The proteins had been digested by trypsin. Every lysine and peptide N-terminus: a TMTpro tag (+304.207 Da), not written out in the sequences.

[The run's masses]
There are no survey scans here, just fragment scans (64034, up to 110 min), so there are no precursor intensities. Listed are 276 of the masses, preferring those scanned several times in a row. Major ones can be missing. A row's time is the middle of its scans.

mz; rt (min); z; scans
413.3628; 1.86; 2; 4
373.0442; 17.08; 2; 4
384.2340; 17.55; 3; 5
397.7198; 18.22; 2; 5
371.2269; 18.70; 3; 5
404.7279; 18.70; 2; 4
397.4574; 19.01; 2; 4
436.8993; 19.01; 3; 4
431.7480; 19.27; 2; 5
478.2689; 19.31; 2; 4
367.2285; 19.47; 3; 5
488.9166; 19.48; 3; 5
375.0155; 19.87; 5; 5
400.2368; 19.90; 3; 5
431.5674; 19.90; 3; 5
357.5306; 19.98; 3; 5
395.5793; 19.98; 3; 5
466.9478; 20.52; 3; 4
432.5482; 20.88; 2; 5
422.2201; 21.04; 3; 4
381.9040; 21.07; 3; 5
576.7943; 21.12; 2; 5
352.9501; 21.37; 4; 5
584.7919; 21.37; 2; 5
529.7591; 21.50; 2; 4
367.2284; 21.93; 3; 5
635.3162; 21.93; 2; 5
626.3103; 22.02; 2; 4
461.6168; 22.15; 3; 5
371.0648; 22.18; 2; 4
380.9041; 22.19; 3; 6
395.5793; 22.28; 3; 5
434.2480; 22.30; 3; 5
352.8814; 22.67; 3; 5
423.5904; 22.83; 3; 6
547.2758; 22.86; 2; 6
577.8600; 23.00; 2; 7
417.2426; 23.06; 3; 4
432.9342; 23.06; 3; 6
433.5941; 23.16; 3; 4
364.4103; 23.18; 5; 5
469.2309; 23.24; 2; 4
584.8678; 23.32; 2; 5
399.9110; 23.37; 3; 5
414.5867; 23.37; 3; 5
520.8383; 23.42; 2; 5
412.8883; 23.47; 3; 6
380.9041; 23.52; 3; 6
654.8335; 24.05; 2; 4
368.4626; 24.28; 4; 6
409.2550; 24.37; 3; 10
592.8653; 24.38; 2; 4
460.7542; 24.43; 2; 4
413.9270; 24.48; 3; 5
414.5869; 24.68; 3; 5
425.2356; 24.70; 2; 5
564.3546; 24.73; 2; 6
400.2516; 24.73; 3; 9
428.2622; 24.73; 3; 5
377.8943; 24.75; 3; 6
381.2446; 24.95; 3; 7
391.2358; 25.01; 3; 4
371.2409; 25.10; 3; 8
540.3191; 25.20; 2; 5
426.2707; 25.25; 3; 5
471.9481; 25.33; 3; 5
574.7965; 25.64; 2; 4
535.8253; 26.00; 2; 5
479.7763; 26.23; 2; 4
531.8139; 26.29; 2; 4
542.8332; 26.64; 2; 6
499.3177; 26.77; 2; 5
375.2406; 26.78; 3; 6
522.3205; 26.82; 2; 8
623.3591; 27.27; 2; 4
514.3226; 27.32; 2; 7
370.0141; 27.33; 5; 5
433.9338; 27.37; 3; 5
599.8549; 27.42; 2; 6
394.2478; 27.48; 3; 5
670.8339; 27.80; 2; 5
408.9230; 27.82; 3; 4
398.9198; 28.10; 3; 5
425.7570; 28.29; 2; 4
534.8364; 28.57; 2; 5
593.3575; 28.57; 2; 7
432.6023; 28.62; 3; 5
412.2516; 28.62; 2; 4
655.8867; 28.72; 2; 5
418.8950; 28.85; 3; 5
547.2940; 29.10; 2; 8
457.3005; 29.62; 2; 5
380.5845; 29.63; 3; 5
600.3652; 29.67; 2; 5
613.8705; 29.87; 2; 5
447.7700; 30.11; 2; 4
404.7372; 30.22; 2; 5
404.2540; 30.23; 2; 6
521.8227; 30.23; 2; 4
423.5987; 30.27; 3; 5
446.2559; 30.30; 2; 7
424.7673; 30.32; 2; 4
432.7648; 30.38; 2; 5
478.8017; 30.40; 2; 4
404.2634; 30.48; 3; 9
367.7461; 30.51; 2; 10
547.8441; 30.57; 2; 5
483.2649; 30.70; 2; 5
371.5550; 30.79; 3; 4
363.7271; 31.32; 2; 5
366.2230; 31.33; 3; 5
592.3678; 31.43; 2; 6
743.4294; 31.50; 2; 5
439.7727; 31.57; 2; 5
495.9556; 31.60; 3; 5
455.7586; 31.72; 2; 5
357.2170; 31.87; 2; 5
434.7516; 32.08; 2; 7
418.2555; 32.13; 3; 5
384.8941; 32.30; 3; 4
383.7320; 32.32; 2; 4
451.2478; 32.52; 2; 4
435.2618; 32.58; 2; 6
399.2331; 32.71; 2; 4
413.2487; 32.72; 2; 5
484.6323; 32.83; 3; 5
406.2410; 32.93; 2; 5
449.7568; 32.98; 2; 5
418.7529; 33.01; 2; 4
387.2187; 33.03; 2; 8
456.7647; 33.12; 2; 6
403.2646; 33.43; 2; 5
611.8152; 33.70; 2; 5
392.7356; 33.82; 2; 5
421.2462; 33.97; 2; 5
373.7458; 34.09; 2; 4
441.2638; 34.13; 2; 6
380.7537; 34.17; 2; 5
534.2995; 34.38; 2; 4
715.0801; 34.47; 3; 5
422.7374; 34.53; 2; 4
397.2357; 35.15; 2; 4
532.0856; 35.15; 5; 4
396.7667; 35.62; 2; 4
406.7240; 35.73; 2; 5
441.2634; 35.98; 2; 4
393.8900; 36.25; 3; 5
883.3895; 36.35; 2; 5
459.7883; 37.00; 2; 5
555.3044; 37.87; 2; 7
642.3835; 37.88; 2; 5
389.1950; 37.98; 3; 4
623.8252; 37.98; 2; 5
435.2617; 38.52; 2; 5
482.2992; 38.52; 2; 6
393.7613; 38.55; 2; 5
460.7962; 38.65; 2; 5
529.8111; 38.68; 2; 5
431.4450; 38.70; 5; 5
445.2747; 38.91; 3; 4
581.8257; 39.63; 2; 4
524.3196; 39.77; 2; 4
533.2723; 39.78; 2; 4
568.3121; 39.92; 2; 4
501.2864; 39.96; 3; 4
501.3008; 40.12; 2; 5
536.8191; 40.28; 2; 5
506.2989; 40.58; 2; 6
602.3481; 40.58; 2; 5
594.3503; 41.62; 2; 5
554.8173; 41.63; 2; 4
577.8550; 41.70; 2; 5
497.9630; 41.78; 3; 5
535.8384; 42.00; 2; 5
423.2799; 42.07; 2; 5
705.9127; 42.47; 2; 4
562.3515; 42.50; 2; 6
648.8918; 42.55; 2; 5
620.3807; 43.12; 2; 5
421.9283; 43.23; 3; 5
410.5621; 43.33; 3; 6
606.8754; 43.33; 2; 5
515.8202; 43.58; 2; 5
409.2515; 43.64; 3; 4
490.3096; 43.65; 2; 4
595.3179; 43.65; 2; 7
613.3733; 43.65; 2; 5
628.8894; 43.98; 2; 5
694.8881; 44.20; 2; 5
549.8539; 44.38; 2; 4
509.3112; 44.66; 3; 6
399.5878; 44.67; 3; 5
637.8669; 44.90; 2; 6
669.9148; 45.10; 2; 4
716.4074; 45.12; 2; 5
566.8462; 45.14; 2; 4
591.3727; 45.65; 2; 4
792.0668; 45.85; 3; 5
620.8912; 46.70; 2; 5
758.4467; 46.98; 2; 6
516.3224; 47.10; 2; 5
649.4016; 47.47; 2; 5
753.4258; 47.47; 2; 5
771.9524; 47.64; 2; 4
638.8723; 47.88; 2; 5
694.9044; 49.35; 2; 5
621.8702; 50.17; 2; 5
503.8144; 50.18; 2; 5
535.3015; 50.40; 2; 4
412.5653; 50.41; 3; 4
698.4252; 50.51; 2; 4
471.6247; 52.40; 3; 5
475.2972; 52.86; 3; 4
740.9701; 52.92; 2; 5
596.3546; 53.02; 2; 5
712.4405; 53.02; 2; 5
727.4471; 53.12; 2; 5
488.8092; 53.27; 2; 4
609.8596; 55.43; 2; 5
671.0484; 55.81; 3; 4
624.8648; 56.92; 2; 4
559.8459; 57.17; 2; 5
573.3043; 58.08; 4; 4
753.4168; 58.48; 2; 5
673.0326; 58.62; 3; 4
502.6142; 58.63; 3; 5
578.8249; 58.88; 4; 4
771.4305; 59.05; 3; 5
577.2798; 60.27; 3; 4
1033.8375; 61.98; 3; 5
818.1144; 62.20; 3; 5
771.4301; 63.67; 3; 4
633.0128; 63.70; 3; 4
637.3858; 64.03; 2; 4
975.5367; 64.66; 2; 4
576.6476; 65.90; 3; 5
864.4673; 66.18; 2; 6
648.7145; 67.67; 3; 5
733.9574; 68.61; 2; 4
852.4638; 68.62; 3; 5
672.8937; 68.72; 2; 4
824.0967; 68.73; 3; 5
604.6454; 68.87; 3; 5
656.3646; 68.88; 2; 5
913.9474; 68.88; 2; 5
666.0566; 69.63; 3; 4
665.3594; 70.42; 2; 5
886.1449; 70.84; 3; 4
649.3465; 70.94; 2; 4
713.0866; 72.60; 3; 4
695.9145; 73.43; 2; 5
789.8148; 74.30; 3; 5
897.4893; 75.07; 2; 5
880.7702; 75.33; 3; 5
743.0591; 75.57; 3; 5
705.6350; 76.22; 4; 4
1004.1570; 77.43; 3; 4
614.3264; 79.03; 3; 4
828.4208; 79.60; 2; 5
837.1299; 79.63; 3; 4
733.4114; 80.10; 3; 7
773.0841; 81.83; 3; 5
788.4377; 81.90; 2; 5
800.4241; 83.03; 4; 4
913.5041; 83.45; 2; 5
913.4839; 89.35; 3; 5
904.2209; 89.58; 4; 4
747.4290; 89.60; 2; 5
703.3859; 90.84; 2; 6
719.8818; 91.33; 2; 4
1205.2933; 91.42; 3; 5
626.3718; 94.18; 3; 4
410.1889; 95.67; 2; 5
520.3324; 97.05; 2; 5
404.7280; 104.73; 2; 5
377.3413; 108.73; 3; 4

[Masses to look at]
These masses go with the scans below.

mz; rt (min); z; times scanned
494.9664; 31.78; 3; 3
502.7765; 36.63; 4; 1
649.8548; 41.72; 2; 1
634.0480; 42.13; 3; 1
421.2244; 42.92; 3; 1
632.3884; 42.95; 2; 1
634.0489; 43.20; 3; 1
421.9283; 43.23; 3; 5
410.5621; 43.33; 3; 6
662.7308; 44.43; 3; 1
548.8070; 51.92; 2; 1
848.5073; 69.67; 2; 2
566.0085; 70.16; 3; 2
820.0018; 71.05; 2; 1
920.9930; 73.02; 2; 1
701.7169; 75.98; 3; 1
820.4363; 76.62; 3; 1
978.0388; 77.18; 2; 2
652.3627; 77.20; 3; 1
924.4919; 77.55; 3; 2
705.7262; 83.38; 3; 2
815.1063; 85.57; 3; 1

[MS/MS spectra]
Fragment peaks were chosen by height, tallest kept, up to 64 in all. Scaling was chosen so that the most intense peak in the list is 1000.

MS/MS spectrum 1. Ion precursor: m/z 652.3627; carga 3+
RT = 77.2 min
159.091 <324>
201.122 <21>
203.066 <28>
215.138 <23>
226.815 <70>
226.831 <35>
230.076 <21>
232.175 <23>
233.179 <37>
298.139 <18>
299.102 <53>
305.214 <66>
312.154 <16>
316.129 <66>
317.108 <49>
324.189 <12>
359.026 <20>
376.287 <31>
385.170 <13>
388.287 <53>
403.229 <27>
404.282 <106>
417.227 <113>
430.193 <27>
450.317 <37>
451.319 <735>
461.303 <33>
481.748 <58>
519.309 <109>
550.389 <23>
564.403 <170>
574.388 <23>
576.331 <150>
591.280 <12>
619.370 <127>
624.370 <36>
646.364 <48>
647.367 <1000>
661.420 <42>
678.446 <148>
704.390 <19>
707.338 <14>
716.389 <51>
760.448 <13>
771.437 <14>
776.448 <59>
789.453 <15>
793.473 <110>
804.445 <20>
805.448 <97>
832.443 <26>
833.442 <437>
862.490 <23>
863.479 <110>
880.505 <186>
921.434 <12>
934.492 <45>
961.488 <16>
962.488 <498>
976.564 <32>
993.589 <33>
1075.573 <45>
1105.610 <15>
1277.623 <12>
Putative peptide: VDGAWELSDNLK (confidence 99%)
Assigned peaks: 451.319 y(1) | 564.403 y(2) | 678.446 y(3) | 793.473 y(4) | 880.505 y(5) | 993.589 y(6) | 404.282 b(1) | 519.309 b(2) | 576.331 b(3) | 647.367 b(4) | 833.442 b(5) | 962.488 b(6) | 1075.573 b(7) | 1277.623 b(9) | 661.420 y(3)-NH3 | 776.448 y(4)-NH3 | 862.490 y(5)-H2O | 863.479 y(5)-NH3 | 976.564 y(6)-NH3 | 1105.610 y(7)-NH3 | 376.287 a(1) | 619.370 a(4) | 805.448 a(5) | 934.492 a(6) | 646.364 p-H2O+++ | 201.122 LS internal | 203.066 SD internal | 230.076 DN internal | 316.129 WE internal | 317.108 SDN internal | 430.193 LSDN internal | 159.091 immonium W | 305.214 whole tag

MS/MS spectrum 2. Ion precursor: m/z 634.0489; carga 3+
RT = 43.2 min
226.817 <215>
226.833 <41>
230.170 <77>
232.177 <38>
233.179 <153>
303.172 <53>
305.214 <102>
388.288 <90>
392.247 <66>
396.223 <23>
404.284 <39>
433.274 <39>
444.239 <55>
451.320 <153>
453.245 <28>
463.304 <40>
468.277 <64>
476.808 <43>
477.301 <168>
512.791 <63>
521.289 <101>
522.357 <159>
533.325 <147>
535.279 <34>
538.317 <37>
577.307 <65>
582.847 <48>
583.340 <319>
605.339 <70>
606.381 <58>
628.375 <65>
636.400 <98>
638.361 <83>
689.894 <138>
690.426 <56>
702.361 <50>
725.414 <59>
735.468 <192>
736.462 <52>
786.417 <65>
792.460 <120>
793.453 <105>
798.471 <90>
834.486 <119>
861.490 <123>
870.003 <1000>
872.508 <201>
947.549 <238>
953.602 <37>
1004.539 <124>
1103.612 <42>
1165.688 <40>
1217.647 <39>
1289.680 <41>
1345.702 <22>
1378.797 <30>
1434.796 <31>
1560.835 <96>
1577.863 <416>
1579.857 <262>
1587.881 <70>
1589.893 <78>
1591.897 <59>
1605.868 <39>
Putative peptide: SQ(deam)KPDVNAK (confidence 99%)
Assigned peaks: 451.320 y(1) | 522.357 y(2) | 636.400 y(3) | 735.468 y(4) | 947.549 y(6) | 690.426 y(7)++ | 392.247 b(1) | 521.289 b(2) | 953.602 b(3) | 477.301 b(3)++ | 583.340 b(5)++ | 1378.797 b(7) | 689.894 b(7)++ | 725.414 b(8)++ | 628.375 p-NH3+++ | 305.214 whole tag

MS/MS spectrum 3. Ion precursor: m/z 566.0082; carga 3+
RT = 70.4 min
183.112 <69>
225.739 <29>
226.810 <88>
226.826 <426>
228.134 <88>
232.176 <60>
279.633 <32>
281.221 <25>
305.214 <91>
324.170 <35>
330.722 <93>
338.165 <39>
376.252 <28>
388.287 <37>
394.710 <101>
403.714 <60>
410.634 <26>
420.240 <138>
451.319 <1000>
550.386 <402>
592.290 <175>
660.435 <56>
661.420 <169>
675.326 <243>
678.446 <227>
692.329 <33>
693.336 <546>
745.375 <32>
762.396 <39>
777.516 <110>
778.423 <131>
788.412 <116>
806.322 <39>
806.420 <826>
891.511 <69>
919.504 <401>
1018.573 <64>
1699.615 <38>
Putative peptide: DGDTLLVQVK (confidence 99%)
Assigned peaks: 451.319 y(1) | 550.386 y(2) | 678.446 y(3) | 777.516 y(4) | 420.240 b(1) | 592.290 b(3) | 693.336 b(4) | 806.420 b(5) | 919.504 b(6) | 1018.573 b(7) | 660.435 y(3)-H2O | 661.420 y(3)-NH3 | 675.326 b(4)-H2O | 788.412 b(5)-H2O | 778.423 a(5) | 891.511 a(6) | 228.134 VQ internal | 305.214 whole tag

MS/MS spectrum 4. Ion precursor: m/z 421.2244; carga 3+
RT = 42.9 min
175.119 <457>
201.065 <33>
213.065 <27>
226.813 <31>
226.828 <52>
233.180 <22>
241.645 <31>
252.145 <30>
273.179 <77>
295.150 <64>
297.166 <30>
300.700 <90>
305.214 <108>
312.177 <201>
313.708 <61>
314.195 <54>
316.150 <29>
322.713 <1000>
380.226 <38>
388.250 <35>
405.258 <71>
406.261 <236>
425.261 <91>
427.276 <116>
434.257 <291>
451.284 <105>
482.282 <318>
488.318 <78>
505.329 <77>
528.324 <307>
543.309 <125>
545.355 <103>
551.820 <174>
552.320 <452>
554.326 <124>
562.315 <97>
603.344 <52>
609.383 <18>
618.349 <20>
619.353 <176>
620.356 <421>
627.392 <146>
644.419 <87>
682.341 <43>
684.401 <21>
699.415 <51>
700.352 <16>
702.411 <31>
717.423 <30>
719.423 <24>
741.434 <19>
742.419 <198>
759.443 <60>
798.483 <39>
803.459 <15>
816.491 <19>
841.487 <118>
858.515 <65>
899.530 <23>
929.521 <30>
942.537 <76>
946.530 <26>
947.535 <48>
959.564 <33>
Putative peptide: EQW(diox)GIHR (confidence 90%)
Assigned peaks: 175.119 y(1) | 312.177 y(2) | 425.261 y(3) | 482.282 y(4) | 241.645 y(4)++ | 700.352 y(5) | 434.257 b(1) | 562.315 b(2) | 295.150 y(2)-NH3 | 406.261 a(1) | 305.214 whole tag

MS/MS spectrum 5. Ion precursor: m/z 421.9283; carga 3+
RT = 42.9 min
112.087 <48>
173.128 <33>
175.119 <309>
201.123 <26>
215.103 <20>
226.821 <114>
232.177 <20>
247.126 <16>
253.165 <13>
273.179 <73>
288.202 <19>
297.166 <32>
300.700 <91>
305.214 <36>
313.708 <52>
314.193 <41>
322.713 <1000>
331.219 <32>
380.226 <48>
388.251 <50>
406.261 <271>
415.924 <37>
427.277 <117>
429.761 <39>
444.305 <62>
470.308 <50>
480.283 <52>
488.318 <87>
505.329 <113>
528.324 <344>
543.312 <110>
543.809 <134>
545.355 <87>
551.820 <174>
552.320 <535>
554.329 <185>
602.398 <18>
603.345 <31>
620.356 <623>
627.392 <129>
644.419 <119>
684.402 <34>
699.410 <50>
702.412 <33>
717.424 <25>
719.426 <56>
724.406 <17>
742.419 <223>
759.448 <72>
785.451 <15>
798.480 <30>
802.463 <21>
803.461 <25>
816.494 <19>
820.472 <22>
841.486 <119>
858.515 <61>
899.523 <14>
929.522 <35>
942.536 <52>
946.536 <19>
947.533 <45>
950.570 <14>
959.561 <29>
Putative peptide: TVDVTIRR (confidence 99%)
Assigned peaks: 175.119 y(1) | 331.219 y(2) | 444.305 y(3) | 545.355 y(4) | 273.179 y(4)++ | 644.419 y(5) | 322.713 y(5)++ | 759.448 y(6) | 380.226 y(6)++ | 858.515 y(7) | 429.761 y(7)++ | 406.261 b(1) | 505.329 b(2) | 620.356 b(3) | 719.426 b(4) | 820.472 b(5) | 314.193 y(2)-NH3 | 427.277 y(3)-NH3 | 528.324 y(4)-NH3 | 627.392 y(5)-NH3 | 313.708 y(5)-H2O++ | 742.419 y(6)-NH3 | 841.486 y(7)-NH3 | 802.463 b(5)-H2O | 415.924 p-H2O+++ | 173.128 VT-CO internal | 201.123 VT internal | 215.103 VD internal | 470.308 VTIR internal | 112.087 immonium R-NH3 | 305.214 whole tag

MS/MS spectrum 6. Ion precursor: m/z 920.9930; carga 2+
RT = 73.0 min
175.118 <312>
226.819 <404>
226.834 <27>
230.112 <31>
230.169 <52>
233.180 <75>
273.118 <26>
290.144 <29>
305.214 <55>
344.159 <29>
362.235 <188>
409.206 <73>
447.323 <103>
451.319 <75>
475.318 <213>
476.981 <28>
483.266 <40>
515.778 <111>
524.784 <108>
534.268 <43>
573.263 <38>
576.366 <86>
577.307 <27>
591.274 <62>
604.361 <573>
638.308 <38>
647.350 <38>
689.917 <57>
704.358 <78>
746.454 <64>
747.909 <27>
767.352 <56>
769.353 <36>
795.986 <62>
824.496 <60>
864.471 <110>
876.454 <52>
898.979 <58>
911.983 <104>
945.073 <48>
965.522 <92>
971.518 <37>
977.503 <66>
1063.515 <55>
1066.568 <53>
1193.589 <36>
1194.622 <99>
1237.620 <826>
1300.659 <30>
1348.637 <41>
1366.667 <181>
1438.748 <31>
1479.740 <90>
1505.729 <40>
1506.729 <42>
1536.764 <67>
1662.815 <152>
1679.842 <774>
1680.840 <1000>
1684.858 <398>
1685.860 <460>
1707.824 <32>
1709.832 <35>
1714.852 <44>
Putative peptide: GLEPYTTQIMIDR (confidence 99%)
Assigned peaks: 175.118 y(1) | 290.144 y(2) | 534.268 y(4) | 647.350 y(5) | 876.454 y(7) | 977.503 y(8) | 1237.620 y(10) | 1366.667 y(11) | 1479.740 y(12) | 362.235 b(1) | 475.318 b(2) | 604.361 b(3) | 864.471 b(5) | 965.522 b(6) | 1066.568 b(7) | 1194.622 b(8) | 1438.748 b(10) | 273.118 y(2)-NH3 | 1348.637 y(11)-H2O | 447.323 a(2) | 576.366 a(3) | 911.983 p-H2O++ | 230.112 TQ internal | 591.274 PYTTQ internal | 704.358 PYTTQI internal | 305.214 whole tag

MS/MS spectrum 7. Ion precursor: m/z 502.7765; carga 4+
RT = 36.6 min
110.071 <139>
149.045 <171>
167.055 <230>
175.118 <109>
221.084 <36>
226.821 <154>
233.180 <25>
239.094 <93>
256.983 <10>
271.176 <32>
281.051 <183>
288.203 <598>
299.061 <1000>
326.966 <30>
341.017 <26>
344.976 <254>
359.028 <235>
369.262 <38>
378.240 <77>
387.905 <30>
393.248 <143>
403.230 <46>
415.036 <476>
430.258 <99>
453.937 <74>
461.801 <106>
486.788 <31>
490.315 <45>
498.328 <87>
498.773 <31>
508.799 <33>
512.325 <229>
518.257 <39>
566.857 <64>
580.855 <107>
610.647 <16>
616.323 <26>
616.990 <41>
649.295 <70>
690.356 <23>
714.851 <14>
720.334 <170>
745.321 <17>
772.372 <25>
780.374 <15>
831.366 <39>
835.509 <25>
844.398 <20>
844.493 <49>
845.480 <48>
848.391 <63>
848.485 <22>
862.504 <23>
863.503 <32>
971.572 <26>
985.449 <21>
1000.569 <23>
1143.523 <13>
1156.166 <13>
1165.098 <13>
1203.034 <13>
Putative peptide: KQGTHQAMDDIR (confidence 99%)
Assigned peaks: 175.118 y(1) | 288.203 y(2) | 403.230 y(3) | 518.257 y(4) | 649.295 y(5) | 720.334 y(6) | 848.391 y(7) | 985.449 y(8) | 1143.523 y(10) | 369.262 b(1)++ | 461.801 b(3)++ | 512.325 b(4)++ | 580.855 b(5)++ | 430.258 b(6)+++ | 453.937 b(7)+++ | 271.176 y(2)-NH3 | 831.366 y(7)-NH3 | 110.071 immonium H

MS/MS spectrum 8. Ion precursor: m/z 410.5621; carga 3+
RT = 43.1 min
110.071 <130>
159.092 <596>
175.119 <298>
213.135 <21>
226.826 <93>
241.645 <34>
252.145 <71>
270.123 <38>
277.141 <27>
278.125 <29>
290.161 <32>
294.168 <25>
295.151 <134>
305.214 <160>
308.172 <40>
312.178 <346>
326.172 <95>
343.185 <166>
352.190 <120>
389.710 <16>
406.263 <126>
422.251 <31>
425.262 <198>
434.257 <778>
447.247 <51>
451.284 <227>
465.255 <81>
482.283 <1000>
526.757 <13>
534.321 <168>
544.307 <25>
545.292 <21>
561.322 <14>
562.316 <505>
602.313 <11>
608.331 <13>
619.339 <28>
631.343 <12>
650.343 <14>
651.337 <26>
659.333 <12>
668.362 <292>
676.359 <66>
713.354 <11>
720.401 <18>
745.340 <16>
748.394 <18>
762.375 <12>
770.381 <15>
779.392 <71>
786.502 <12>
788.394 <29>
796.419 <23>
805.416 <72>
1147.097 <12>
Against scan 4, this peptide measures about 31.99 Da lighter. Recurring here: that scan's b(1), b(2), y(1), y(2), y(3), y(4) and y(4)++. Shifted by that mass: that scan's y(5) to 668.362.
Putative peptide: EQWGIHR (confidence 99%)
Assigned peaks: 175.119 y(1) | 312.178 y(2) | 425.262 y(3) | 213.135 y(3)++ | 482.283 y(4) | 241.645 y(4)++ | 668.362 y(5) | 796.419 y(6) | 434.257 b(1) | 562.316 b(2) | 748.394 b(3) | 805.416 b(4) | 294.168 y(2)-H2O | 295.151 y(2)-NH3 | 465.255 y(4)-NH3 | 651.337 y(5)-NH3 | 326.172 y(5)-NH3++ | 779.392 y(6)-NH3 | 544.307 b(2)-H2O | 545.292 b(2)-NH3 | 788.394 b(4)-NH3 | 406.263 a(1) | 534.321 a(2) | 720.401 a(3) | 308.172 GIH internal | 110.071 immonium H | 159.092 immonium W | 305.214 whole tag

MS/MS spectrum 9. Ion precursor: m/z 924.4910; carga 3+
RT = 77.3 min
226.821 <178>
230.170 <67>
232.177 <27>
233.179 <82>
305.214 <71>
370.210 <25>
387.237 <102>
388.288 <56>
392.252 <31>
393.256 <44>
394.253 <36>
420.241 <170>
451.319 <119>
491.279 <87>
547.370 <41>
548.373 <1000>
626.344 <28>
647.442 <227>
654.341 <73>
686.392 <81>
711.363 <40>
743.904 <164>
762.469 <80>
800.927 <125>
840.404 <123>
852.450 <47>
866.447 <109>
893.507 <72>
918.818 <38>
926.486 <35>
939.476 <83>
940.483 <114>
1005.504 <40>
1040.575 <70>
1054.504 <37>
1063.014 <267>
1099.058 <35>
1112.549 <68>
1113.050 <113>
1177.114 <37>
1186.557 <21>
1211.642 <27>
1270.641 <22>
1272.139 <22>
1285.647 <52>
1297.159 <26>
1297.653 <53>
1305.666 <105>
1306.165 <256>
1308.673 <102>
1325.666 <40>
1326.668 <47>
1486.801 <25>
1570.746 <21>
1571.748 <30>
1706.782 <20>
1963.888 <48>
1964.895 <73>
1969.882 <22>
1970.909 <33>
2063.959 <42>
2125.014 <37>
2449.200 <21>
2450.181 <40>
Putative peptide: DAYGEVKDNMFMDVPK (confidence 99%)
Assigned peaks: 451.319 y(1) | 548.373 y(2) | 647.442 y(3) | 762.469 y(4) | 893.507 y(5) | 1040.575 y(6) | 420.241 b(1) | 491.279 b(2) | 654.341 b(3) | 711.363 b(4) | 840.404 b(5) | 939.476 b(6) | 686.392 b(7)++ | 1486.801 b(8) | 743.904 b(8)++ | 800.927 b(9)++ | 866.447 b(10)++ | 1005.504 b(12)++ | 2125.014 b(13) | 1063.014 b(13)++ | 1112.549 b(14)++ | 1054.504 b(13)-NH3++ | 626.344 a(3) | 918.818 p-NH3+++ | 305.214 whole tag | 1113.050 b(14)++ iso1

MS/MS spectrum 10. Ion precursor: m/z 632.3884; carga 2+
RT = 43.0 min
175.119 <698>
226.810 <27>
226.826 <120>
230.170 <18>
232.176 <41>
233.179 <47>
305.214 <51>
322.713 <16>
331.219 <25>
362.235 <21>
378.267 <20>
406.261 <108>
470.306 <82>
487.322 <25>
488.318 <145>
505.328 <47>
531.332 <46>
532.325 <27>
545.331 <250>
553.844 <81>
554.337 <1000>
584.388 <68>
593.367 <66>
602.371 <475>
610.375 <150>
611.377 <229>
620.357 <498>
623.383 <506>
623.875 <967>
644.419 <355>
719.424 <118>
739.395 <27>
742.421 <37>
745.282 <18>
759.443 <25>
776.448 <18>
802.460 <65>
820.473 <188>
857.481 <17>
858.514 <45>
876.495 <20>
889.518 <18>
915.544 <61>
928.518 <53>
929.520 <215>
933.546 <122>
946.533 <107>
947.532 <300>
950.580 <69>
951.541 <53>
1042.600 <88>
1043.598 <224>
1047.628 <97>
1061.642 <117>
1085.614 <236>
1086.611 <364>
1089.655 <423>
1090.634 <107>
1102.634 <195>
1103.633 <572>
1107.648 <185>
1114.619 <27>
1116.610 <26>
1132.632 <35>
Same neutral mass as scan 5, at another charge and at about the same time. Recurring here: scan 5's b(4), b(5), y(1), y(2), y(5), y(5)++, y(6) and y(7).
Putative peptide: TVDVTIRR (confidence 99%)
Assigned peaks: 175.119 y(1) | 331.219 y(2) | 644.419 y(5) | 322.713 y(5)++ | 759.443 y(6) | 858.514 y(7) | 406.261 b(1) | 505.328 b(2) | 620.357 b(3) | 719.424 b(4) | 820.473 b(5) | 933.546 b(6) | 1089.655 b(7) | 545.331 b(7)++ | 742.421 y(6)-NH3 | 487.322 b(2)-H2O | 802.460 b(5)-H2O | 915.544 b(6)-H2O | 378.267 a(1) | 623.383 p-H2O++ | 623.875 p-NH3++ | 470.306 VTIR internal | 305.214 whole tag

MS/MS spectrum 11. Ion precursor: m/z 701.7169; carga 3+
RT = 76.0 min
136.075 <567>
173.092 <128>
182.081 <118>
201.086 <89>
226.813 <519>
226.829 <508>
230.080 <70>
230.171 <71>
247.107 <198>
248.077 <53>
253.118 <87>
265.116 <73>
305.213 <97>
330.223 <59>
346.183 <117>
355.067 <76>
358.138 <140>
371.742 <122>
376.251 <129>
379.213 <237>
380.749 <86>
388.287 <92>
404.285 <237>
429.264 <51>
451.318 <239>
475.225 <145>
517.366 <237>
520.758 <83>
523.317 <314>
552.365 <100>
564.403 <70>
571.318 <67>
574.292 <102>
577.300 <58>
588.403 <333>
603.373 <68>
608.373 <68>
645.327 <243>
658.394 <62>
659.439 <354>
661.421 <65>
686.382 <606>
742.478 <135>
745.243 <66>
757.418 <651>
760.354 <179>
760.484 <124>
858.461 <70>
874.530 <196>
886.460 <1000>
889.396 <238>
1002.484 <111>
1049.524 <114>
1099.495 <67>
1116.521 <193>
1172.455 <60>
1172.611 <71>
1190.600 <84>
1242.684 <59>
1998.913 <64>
Putative peptide: VIAATNLNLEDAVENGR (confidence 70%); VIAATNLNLDEAVENGR (confidence 30%)
Assigned peaks under the best match: 346.183 y(3) | 475.225 y(4) | 574.292 y(5) | 645.327 y(6) | 760.354 y(7) | 889.396 y(8) | 1002.484 y(9) | 1116.521 y(10) | 404.285 b(1) | 517.366 b(2) | 588.403 b(3) | 659.439 b(4) | 760.484 b(5) | 874.530 b(6) | 1099.495 y(10)-NH3 | 742.478 b(5)-H2O | 305.213 whole tag

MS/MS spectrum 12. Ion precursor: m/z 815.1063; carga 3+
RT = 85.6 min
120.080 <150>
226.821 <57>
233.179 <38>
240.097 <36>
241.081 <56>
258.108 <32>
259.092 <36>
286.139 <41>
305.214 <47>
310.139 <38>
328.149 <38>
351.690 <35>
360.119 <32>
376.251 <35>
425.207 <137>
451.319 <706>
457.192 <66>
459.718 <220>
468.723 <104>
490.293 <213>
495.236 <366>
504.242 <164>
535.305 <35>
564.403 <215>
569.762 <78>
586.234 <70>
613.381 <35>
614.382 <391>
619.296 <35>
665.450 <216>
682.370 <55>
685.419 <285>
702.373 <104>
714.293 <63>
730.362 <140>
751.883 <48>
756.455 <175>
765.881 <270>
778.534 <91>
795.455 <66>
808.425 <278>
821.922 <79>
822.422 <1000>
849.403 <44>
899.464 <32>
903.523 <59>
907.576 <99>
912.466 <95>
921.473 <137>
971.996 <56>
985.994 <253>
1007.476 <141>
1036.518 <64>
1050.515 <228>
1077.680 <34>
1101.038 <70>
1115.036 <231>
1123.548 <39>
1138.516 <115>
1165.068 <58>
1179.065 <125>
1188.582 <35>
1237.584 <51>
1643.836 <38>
Putative peptide: ANPDM(ox)SAMVEGIELTLK (confidence 95%)
Assigned peaks: 451.319 y(1) | 564.403 y(2) | 665.450 y(3) | 778.534 y(4) | 907.576 y(5) | 1077.680 y(7) | 376.251 b(1) | 490.293 b(2) | 702.373 b(4) | 849.403 b(5) | 1007.476 b(7) | 1138.516 b(8) | 1237.584 b(9) | 286.139 VEG internal | 360.119 PDM(ox) internal | 305.214 whole tag
Probable second peptide in the scan: TEFLFMDRDALPTEEEQFAAYK, charge 4, m/z 815.67; its peaks: 535.305 b(2) | 614.382 y(2) | 682.370 b(3) | 685.419 y(3) | 756.455 y(4) | 795.455 b(4) | 903.523 y(5) | 1643.836 b(11)

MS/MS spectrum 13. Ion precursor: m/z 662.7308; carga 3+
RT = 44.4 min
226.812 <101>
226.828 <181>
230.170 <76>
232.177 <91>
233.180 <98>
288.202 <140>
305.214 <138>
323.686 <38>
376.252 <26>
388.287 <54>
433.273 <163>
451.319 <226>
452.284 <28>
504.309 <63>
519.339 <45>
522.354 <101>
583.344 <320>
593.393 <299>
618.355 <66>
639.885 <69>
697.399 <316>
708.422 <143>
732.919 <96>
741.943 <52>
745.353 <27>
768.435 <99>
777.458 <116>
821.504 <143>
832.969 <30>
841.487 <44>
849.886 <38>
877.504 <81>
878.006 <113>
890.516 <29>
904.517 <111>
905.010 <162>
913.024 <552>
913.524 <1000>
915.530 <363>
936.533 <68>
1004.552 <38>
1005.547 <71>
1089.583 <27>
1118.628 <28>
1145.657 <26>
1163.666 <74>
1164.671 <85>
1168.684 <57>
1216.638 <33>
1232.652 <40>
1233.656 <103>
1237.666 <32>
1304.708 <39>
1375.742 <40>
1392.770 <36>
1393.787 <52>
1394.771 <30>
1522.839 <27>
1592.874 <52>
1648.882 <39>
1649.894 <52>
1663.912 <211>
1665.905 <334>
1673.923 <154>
Putative peptide: QANKDIDAAK (confidence 99%)
Assigned peaks: 451.319 y(1) | 522.354 y(2) | 593.393 y(3) | 708.422 y(4) | 821.504 y(5) | 936.533 y(6) | 741.943 y(8)++ | 777.458 y(9)++ | 433.273 b(1) | 504.309 b(2) | 618.355 b(3) | 583.344 b(5)++ | 639.885 b(6)++ | 1393.787 b(7) | 697.399 b(7)++ | 732.919 b(8)++ | 768.435 b(9)++ | 305.214 whole tag

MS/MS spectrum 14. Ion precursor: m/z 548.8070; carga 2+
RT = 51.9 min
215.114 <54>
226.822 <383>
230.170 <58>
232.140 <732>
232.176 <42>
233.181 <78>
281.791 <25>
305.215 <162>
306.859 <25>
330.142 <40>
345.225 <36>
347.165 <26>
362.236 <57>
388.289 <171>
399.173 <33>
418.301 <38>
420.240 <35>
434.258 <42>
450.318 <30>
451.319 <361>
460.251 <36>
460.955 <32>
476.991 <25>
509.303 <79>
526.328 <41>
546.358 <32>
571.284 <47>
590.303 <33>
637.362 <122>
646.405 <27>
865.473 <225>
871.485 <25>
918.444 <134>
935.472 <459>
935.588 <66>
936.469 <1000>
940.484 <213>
Putative peptide: GFQLDGR (confidence 80%)
Assigned peaks: 232.140 y(2) | 347.165 y(3) | 460.251 y(4) | 362.236 b(1) | 509.303 b(2) | 637.362 b(3) | 865.473 b(5) | 215.114 y(2)-NH3 | 330.142 y(3)-NH3 | 571.284 y(5)-NH3 | 305.215 whole tag

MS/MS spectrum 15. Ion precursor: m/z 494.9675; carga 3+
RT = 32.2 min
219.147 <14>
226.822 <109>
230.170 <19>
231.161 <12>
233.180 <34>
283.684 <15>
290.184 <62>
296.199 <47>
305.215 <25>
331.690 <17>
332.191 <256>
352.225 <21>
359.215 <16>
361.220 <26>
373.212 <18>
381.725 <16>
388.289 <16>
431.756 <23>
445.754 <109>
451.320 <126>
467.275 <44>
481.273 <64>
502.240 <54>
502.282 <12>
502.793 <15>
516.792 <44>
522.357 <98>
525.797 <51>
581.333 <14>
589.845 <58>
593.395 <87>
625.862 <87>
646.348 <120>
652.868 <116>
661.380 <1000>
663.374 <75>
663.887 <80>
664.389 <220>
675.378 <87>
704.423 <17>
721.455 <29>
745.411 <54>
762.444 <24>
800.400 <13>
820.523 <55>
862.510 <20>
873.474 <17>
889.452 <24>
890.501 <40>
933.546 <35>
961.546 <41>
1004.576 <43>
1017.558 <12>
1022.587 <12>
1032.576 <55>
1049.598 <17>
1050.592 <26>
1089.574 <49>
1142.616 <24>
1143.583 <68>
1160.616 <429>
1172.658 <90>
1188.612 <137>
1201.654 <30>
Putative peptide: RSDVQAAK (confidence 99%)
Assigned peaks: 451.320 y(1) | 522.357 y(2) | 593.395 y(3) | 721.455 y(4) | 820.523 y(5) | 1022.587 y(7) | 231.161 b(1)++ | 663.374 b(3) | 332.191 b(3)++ | 762.444 b(4) | 381.725 b(4)++ | 890.501 b(5) | 445.754 b(5)++ | 961.546 b(6) | 481.273 b(6)++ | 1032.576 b(7) | 516.792 b(7)++ | 704.423 y(4)-NH3 | 1004.576 y(7)-H2O | 502.793 y(7)-H2O++ | 646.348 b(3)-NH3 | 745.411 b(4)-NH3 | 373.212 b(4)-NH3++ | 873.474 b(5)-NH3 | 862.510 a(5) | 933.546 a(6) | 305.215 whole tag

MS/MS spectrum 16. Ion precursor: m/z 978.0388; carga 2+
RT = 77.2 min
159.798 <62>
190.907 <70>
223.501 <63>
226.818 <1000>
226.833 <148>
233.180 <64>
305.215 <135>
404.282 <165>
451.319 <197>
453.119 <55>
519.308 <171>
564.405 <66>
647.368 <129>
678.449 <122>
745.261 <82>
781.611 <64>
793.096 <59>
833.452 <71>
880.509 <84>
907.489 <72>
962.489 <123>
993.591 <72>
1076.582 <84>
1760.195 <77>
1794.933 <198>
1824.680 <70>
Same neutral mass as scan 1, in a different charge state and at about the same time. Recurring here: scan 1's b(4), b(5), b(6), y(1), y(2), y(3), y(5) and y(6).
Putative peptide: VDGAWELSDNLK (confidence 99%)
Assigned peaks: 451.319 y(1) | 564.405 y(2) | 678.449 y(3) | 880.509 y(5) | 993.591 y(6) | 404.282 b(1) | 519.308 b(2) | 647.368 b(4) | 833.452 b(5) | 962.489 b(6) | 305.215 whole tag

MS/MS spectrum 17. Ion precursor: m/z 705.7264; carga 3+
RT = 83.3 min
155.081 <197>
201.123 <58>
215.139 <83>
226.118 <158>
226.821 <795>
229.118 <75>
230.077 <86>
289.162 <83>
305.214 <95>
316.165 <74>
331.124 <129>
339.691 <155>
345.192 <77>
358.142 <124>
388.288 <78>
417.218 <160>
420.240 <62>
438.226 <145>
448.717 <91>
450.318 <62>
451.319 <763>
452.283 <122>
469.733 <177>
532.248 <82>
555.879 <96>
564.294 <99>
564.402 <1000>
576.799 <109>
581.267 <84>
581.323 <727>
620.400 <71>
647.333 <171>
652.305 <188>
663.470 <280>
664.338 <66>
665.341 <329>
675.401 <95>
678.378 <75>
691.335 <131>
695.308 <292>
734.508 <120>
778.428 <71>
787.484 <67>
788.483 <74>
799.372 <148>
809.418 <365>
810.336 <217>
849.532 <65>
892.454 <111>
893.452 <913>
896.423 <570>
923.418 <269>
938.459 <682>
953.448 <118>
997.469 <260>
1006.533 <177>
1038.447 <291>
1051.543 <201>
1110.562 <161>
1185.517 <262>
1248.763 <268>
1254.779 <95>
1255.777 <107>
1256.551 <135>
Putative peptide: FEPMELTNDAVIK (confidence 99%)
Assigned peaks: 451.319 y(1) | 564.402 y(2) | 663.470 y(3) | 734.508 y(4) | 849.532 y(5) | 452.283 b(1) | 581.323 b(2) | 678.378 b(3) | 809.418 b(4) | 938.459 b(5) | 1051.543 b(6) | 331.124 TND internal | 358.142 EPM internal | 305.214 whole tag
Probable second peptide in the scan: DSGTIDIITPFAYENR, charge 3, m/z 706.03; its peaks: 289.162 y(2) | 564.294 b(3) | 581.267 y(4) | 652.305 y(5) | 665.341 b(4) | 778.428 b(5) | 799.372 y(6) | 893.452 b(6) | 896.423 y(7) | 997.469 y(8) | 1006.533 b(7) | 1110.562 y(9)

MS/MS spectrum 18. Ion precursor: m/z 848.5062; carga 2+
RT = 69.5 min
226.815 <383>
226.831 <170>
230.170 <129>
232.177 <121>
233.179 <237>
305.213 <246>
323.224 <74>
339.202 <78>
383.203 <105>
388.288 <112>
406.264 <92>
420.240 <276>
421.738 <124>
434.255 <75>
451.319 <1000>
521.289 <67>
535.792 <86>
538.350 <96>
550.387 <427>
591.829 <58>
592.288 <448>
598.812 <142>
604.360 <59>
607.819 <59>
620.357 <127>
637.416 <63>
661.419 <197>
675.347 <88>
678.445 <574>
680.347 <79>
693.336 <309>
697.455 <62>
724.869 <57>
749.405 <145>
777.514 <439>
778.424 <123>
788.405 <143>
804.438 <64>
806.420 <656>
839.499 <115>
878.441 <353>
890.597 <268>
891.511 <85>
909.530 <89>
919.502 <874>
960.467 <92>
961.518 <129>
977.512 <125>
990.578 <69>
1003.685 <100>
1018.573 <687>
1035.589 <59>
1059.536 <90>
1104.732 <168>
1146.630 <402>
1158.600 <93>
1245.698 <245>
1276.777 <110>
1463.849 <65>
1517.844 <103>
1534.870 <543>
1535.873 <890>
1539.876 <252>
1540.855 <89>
Same neutral mass as scan 3, in a different charge state. Shared peaks include that scan's b(4), b(5), b(6), b(7), y(1), y(2), y(3) and y(4).
Putative peptide: DGDTLLVQVK (confidence 99%)
Assigned peaks: 451.319 y(1) | 550.387 y(2) | 678.445 y(3) | 777.514 y(4) | 890.597 y(5) | 1003.685 y(6) | 1104.732 y(7) | 1276.777 y(9) | 420.240 b(1) | 592.288 b(3) | 693.336 b(4) | 806.420 b(5) | 919.502 b(6) | 1018.573 b(7) | 1146.630 b(8) | 1245.698 b(9) | 661.419 y(3)-NH3 | 788.405 b(5)-H2O | 778.424 a(5) | 891.511 a(6) | 990.578 a(7) | 839.499 p-H2O++ | 305.213 whole tag

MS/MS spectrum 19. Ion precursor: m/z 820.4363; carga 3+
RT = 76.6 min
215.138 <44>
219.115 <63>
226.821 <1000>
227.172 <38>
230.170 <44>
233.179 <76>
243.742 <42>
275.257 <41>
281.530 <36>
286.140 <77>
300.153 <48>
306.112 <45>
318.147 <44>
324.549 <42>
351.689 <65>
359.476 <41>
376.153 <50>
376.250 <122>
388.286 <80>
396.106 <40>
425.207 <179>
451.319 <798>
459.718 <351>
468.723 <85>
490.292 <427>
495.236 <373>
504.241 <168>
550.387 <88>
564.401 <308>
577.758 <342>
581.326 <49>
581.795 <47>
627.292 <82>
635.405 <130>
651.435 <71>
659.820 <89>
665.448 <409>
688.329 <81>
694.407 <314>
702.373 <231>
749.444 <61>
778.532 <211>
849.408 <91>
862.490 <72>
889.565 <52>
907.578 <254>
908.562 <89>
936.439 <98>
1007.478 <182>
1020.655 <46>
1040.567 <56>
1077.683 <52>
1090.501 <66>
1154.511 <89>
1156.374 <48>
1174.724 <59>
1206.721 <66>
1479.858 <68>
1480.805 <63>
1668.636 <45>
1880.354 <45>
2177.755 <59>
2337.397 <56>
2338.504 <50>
Against scan 12, this peptide measures about 15.99 Da heavier. Recurring here: that scan's b(5), b(7), y(1), y(2), y(3), y(4), y(5) and y(7). Moved by the same mass: scan 12's b(8) to 1154.511.
Putative peptide: ANPDM(ox)SAM(ox)VEGIELTLK (confidence 99%)
Assigned peaks: 451.319 y(1) | 564.401 y(2) | 665.448 y(3) | 778.532 y(4) | 907.578 y(5) | 1020.655 y(6) | 1077.683 y(7) | 1206.721 y(8) | 376.250 b(1) | 490.292 b(2) | 702.373 b(4) | 849.408 b(5) | 936.439 b(6) | 1007.478 b(7) | 1154.511 b(8) | 889.565 y(5)-H2O | 286.140 VEG internal | 300.153 EGI internal | 306.112 M(ox)SA internal | 318.147 AM(ox)V internal | 376.153 M(ox)VE internal

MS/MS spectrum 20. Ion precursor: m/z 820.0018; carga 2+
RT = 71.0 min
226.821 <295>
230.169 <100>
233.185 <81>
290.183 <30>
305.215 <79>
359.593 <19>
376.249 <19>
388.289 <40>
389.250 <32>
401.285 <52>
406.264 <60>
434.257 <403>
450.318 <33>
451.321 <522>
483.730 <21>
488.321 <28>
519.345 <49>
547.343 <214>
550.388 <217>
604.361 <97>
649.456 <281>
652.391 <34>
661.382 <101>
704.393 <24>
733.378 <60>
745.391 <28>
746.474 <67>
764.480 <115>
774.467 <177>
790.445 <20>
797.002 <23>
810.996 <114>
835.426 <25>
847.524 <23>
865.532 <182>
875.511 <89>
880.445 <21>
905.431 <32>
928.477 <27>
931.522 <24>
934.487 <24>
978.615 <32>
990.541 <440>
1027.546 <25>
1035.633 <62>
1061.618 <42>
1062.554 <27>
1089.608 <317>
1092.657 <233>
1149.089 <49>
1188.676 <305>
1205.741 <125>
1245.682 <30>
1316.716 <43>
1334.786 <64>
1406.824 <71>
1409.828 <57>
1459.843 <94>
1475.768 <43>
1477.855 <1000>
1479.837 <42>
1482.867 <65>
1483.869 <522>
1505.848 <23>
Putative peptide: EIGGLTDVVK (confidence 99%)
Assigned peaks: 451.321 y(1) | 550.388 y(2) | 649.456 y(3) | 764.480 y(4) | 865.532 y(5) | 978.615 y(6) | 1035.633 y(7) | 1092.657 y(8) | 1205.741 y(9) | 434.257 b(1) | 547.343 b(2) | 604.361 b(3) | 661.382 b(4) | 774.467 b(5) | 875.511 b(6) | 990.541 b(7) | 1089.608 b(8) | 1188.676 b(9) | 746.474 y(4)-H2O | 847.524 y(5)-H2O | 406.264 a(1) | 519.345 a(2) | 1061.618 a(8) | 810.996 p-H2O++ | 305.215 whole tag

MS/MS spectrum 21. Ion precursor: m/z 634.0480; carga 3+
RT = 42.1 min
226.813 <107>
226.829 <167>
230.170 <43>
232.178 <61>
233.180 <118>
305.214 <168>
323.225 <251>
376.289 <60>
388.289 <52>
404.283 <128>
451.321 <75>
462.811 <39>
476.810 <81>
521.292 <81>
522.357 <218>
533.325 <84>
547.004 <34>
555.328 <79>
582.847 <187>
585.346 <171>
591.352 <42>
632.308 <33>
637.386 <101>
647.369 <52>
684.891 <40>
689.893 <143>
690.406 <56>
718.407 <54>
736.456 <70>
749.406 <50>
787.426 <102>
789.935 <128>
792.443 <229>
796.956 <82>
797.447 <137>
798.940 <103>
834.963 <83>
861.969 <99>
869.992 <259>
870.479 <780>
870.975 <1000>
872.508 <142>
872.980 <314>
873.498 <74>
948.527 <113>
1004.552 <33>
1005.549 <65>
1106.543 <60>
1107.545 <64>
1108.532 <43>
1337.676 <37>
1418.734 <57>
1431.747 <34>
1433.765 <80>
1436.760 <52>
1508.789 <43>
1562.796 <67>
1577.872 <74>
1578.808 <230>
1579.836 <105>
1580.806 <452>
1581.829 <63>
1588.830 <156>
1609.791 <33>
Same precursor as scan 2. A modification may sit on another residue here, which would move the fragments between the two sites. Recurring here: that scan's b(7)++, y(1) and y(2).
Putative peptide: SQKPDVN(deam)AK (confidence 65%)
Assigned peaks: 451.321 y(1) | 522.357 y(2) | 637.386 y(3) | 736.456 y(4) | 948.527 y(6) | 476.810 b(3)++ | 582.847 b(5)++ | 689.893 b(7)++ | 305.214 whole tag

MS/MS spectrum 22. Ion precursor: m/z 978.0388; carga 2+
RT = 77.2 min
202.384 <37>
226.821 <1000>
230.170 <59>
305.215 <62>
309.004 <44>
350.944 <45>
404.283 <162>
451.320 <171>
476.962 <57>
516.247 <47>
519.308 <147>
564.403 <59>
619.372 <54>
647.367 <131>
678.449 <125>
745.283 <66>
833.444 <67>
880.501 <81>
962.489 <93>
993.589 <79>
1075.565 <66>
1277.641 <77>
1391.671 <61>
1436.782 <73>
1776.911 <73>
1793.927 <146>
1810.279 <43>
The same precursor as scan 16 and at about the same time. Recurring here: scan 16's b(4), b(5), b(6), y(1), y(2), y(3), y(5) and y(6).
Putative peptide: VDGAWELSDNLK (confidence 99%)
Assigned peaks: 451.320 y(1) | 564.403 y(2) | 678.449 y(3) | 880.501 y(5) | 993.589 y(6) | 1436.782 y(10) | 404.283 b(1) | 519.308 b(2) | 647.367 b(4) | 833.444 b(5) | 962.489 b(6) | 1075.565 b(7) | 1277.641 b(9) | 1391.671 b(10) | 619.372 a(4) | 516.247 WELS internal | 305.215 whole tag

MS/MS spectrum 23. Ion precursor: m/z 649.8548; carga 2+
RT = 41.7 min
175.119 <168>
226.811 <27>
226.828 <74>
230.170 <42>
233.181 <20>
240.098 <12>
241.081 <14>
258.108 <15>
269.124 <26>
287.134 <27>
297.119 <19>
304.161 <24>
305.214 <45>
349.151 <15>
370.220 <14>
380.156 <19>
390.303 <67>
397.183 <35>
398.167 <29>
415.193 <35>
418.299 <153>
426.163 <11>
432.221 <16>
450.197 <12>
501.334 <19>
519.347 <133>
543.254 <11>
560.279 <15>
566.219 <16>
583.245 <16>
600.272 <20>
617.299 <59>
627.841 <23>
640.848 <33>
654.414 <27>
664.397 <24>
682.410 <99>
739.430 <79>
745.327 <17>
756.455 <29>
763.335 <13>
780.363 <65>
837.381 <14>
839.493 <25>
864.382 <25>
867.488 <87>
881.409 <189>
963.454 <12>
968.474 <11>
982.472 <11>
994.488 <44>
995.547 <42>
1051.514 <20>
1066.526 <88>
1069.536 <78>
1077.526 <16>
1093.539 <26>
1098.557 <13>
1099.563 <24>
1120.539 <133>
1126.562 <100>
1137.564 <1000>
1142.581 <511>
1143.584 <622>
Putative peptide: LTYGQQER (confidence 99%)
Assigned peaks: 175.119 y(1) | 304.161 y(2) | 432.221 y(3) | 560.279 y(4) | 617.299 y(5) | 780.363 y(6) | 881.409 y(7) | 418.299 b(1) | 519.347 b(2) | 682.410 b(3) | 739.430 b(4) | 867.488 b(5) | 995.547 b(6) | 287.134 y(2)-NH3 | 415.193 y(3)-NH3 | 543.254 y(4)-NH3 | 600.272 y(5)-NH3 | 763.335 y(6)-NH3 | 864.382 y(7)-NH3 | 501.334 b(2)-H2O | 664.397 b(3)-H2O | 390.303 a(1) | 654.414 a(3) | 839.493 a(5) | 640.848 p-H2O++ | 349.151 YGQ internal | 450.197 TYGQ internal | 305.214 whole tag

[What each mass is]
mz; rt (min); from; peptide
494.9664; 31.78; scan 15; RSDVQAAK
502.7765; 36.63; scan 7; KQGTHQAMDDIR
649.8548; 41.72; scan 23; LTYGQQER
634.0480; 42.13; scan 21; SQKPDVN(deam)AK (uncertain)
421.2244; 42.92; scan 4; EQW(diox)GIHR
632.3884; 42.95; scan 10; TVDVTIRR
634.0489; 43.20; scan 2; SQ(deam)KPDVNAK
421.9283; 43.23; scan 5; TVDVTIRR
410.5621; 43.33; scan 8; EQWGIHR
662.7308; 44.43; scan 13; QANKDIDAAK
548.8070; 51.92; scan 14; GFQLDGR (uncertain)
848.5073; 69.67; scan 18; DGDTLLVQVK
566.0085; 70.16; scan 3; DGDTLLVQVK
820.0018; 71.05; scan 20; EIGGLTDVVK
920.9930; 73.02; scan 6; GLEPYTTQIMIDR
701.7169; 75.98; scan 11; VIAATNLNLEDAVENGR (uncertain)
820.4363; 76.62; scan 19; ANPDM(ox)SAM(ox)VEGIELTLK
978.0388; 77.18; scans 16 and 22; VDGAWELSDNLK
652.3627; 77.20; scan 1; VDGAWELSDNLK
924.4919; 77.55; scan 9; DAYGEVKDNMFMDVPK
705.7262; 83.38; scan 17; FEPMELTNDAVIK
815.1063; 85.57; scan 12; ANPDM(ox)SAMVEGIELTLK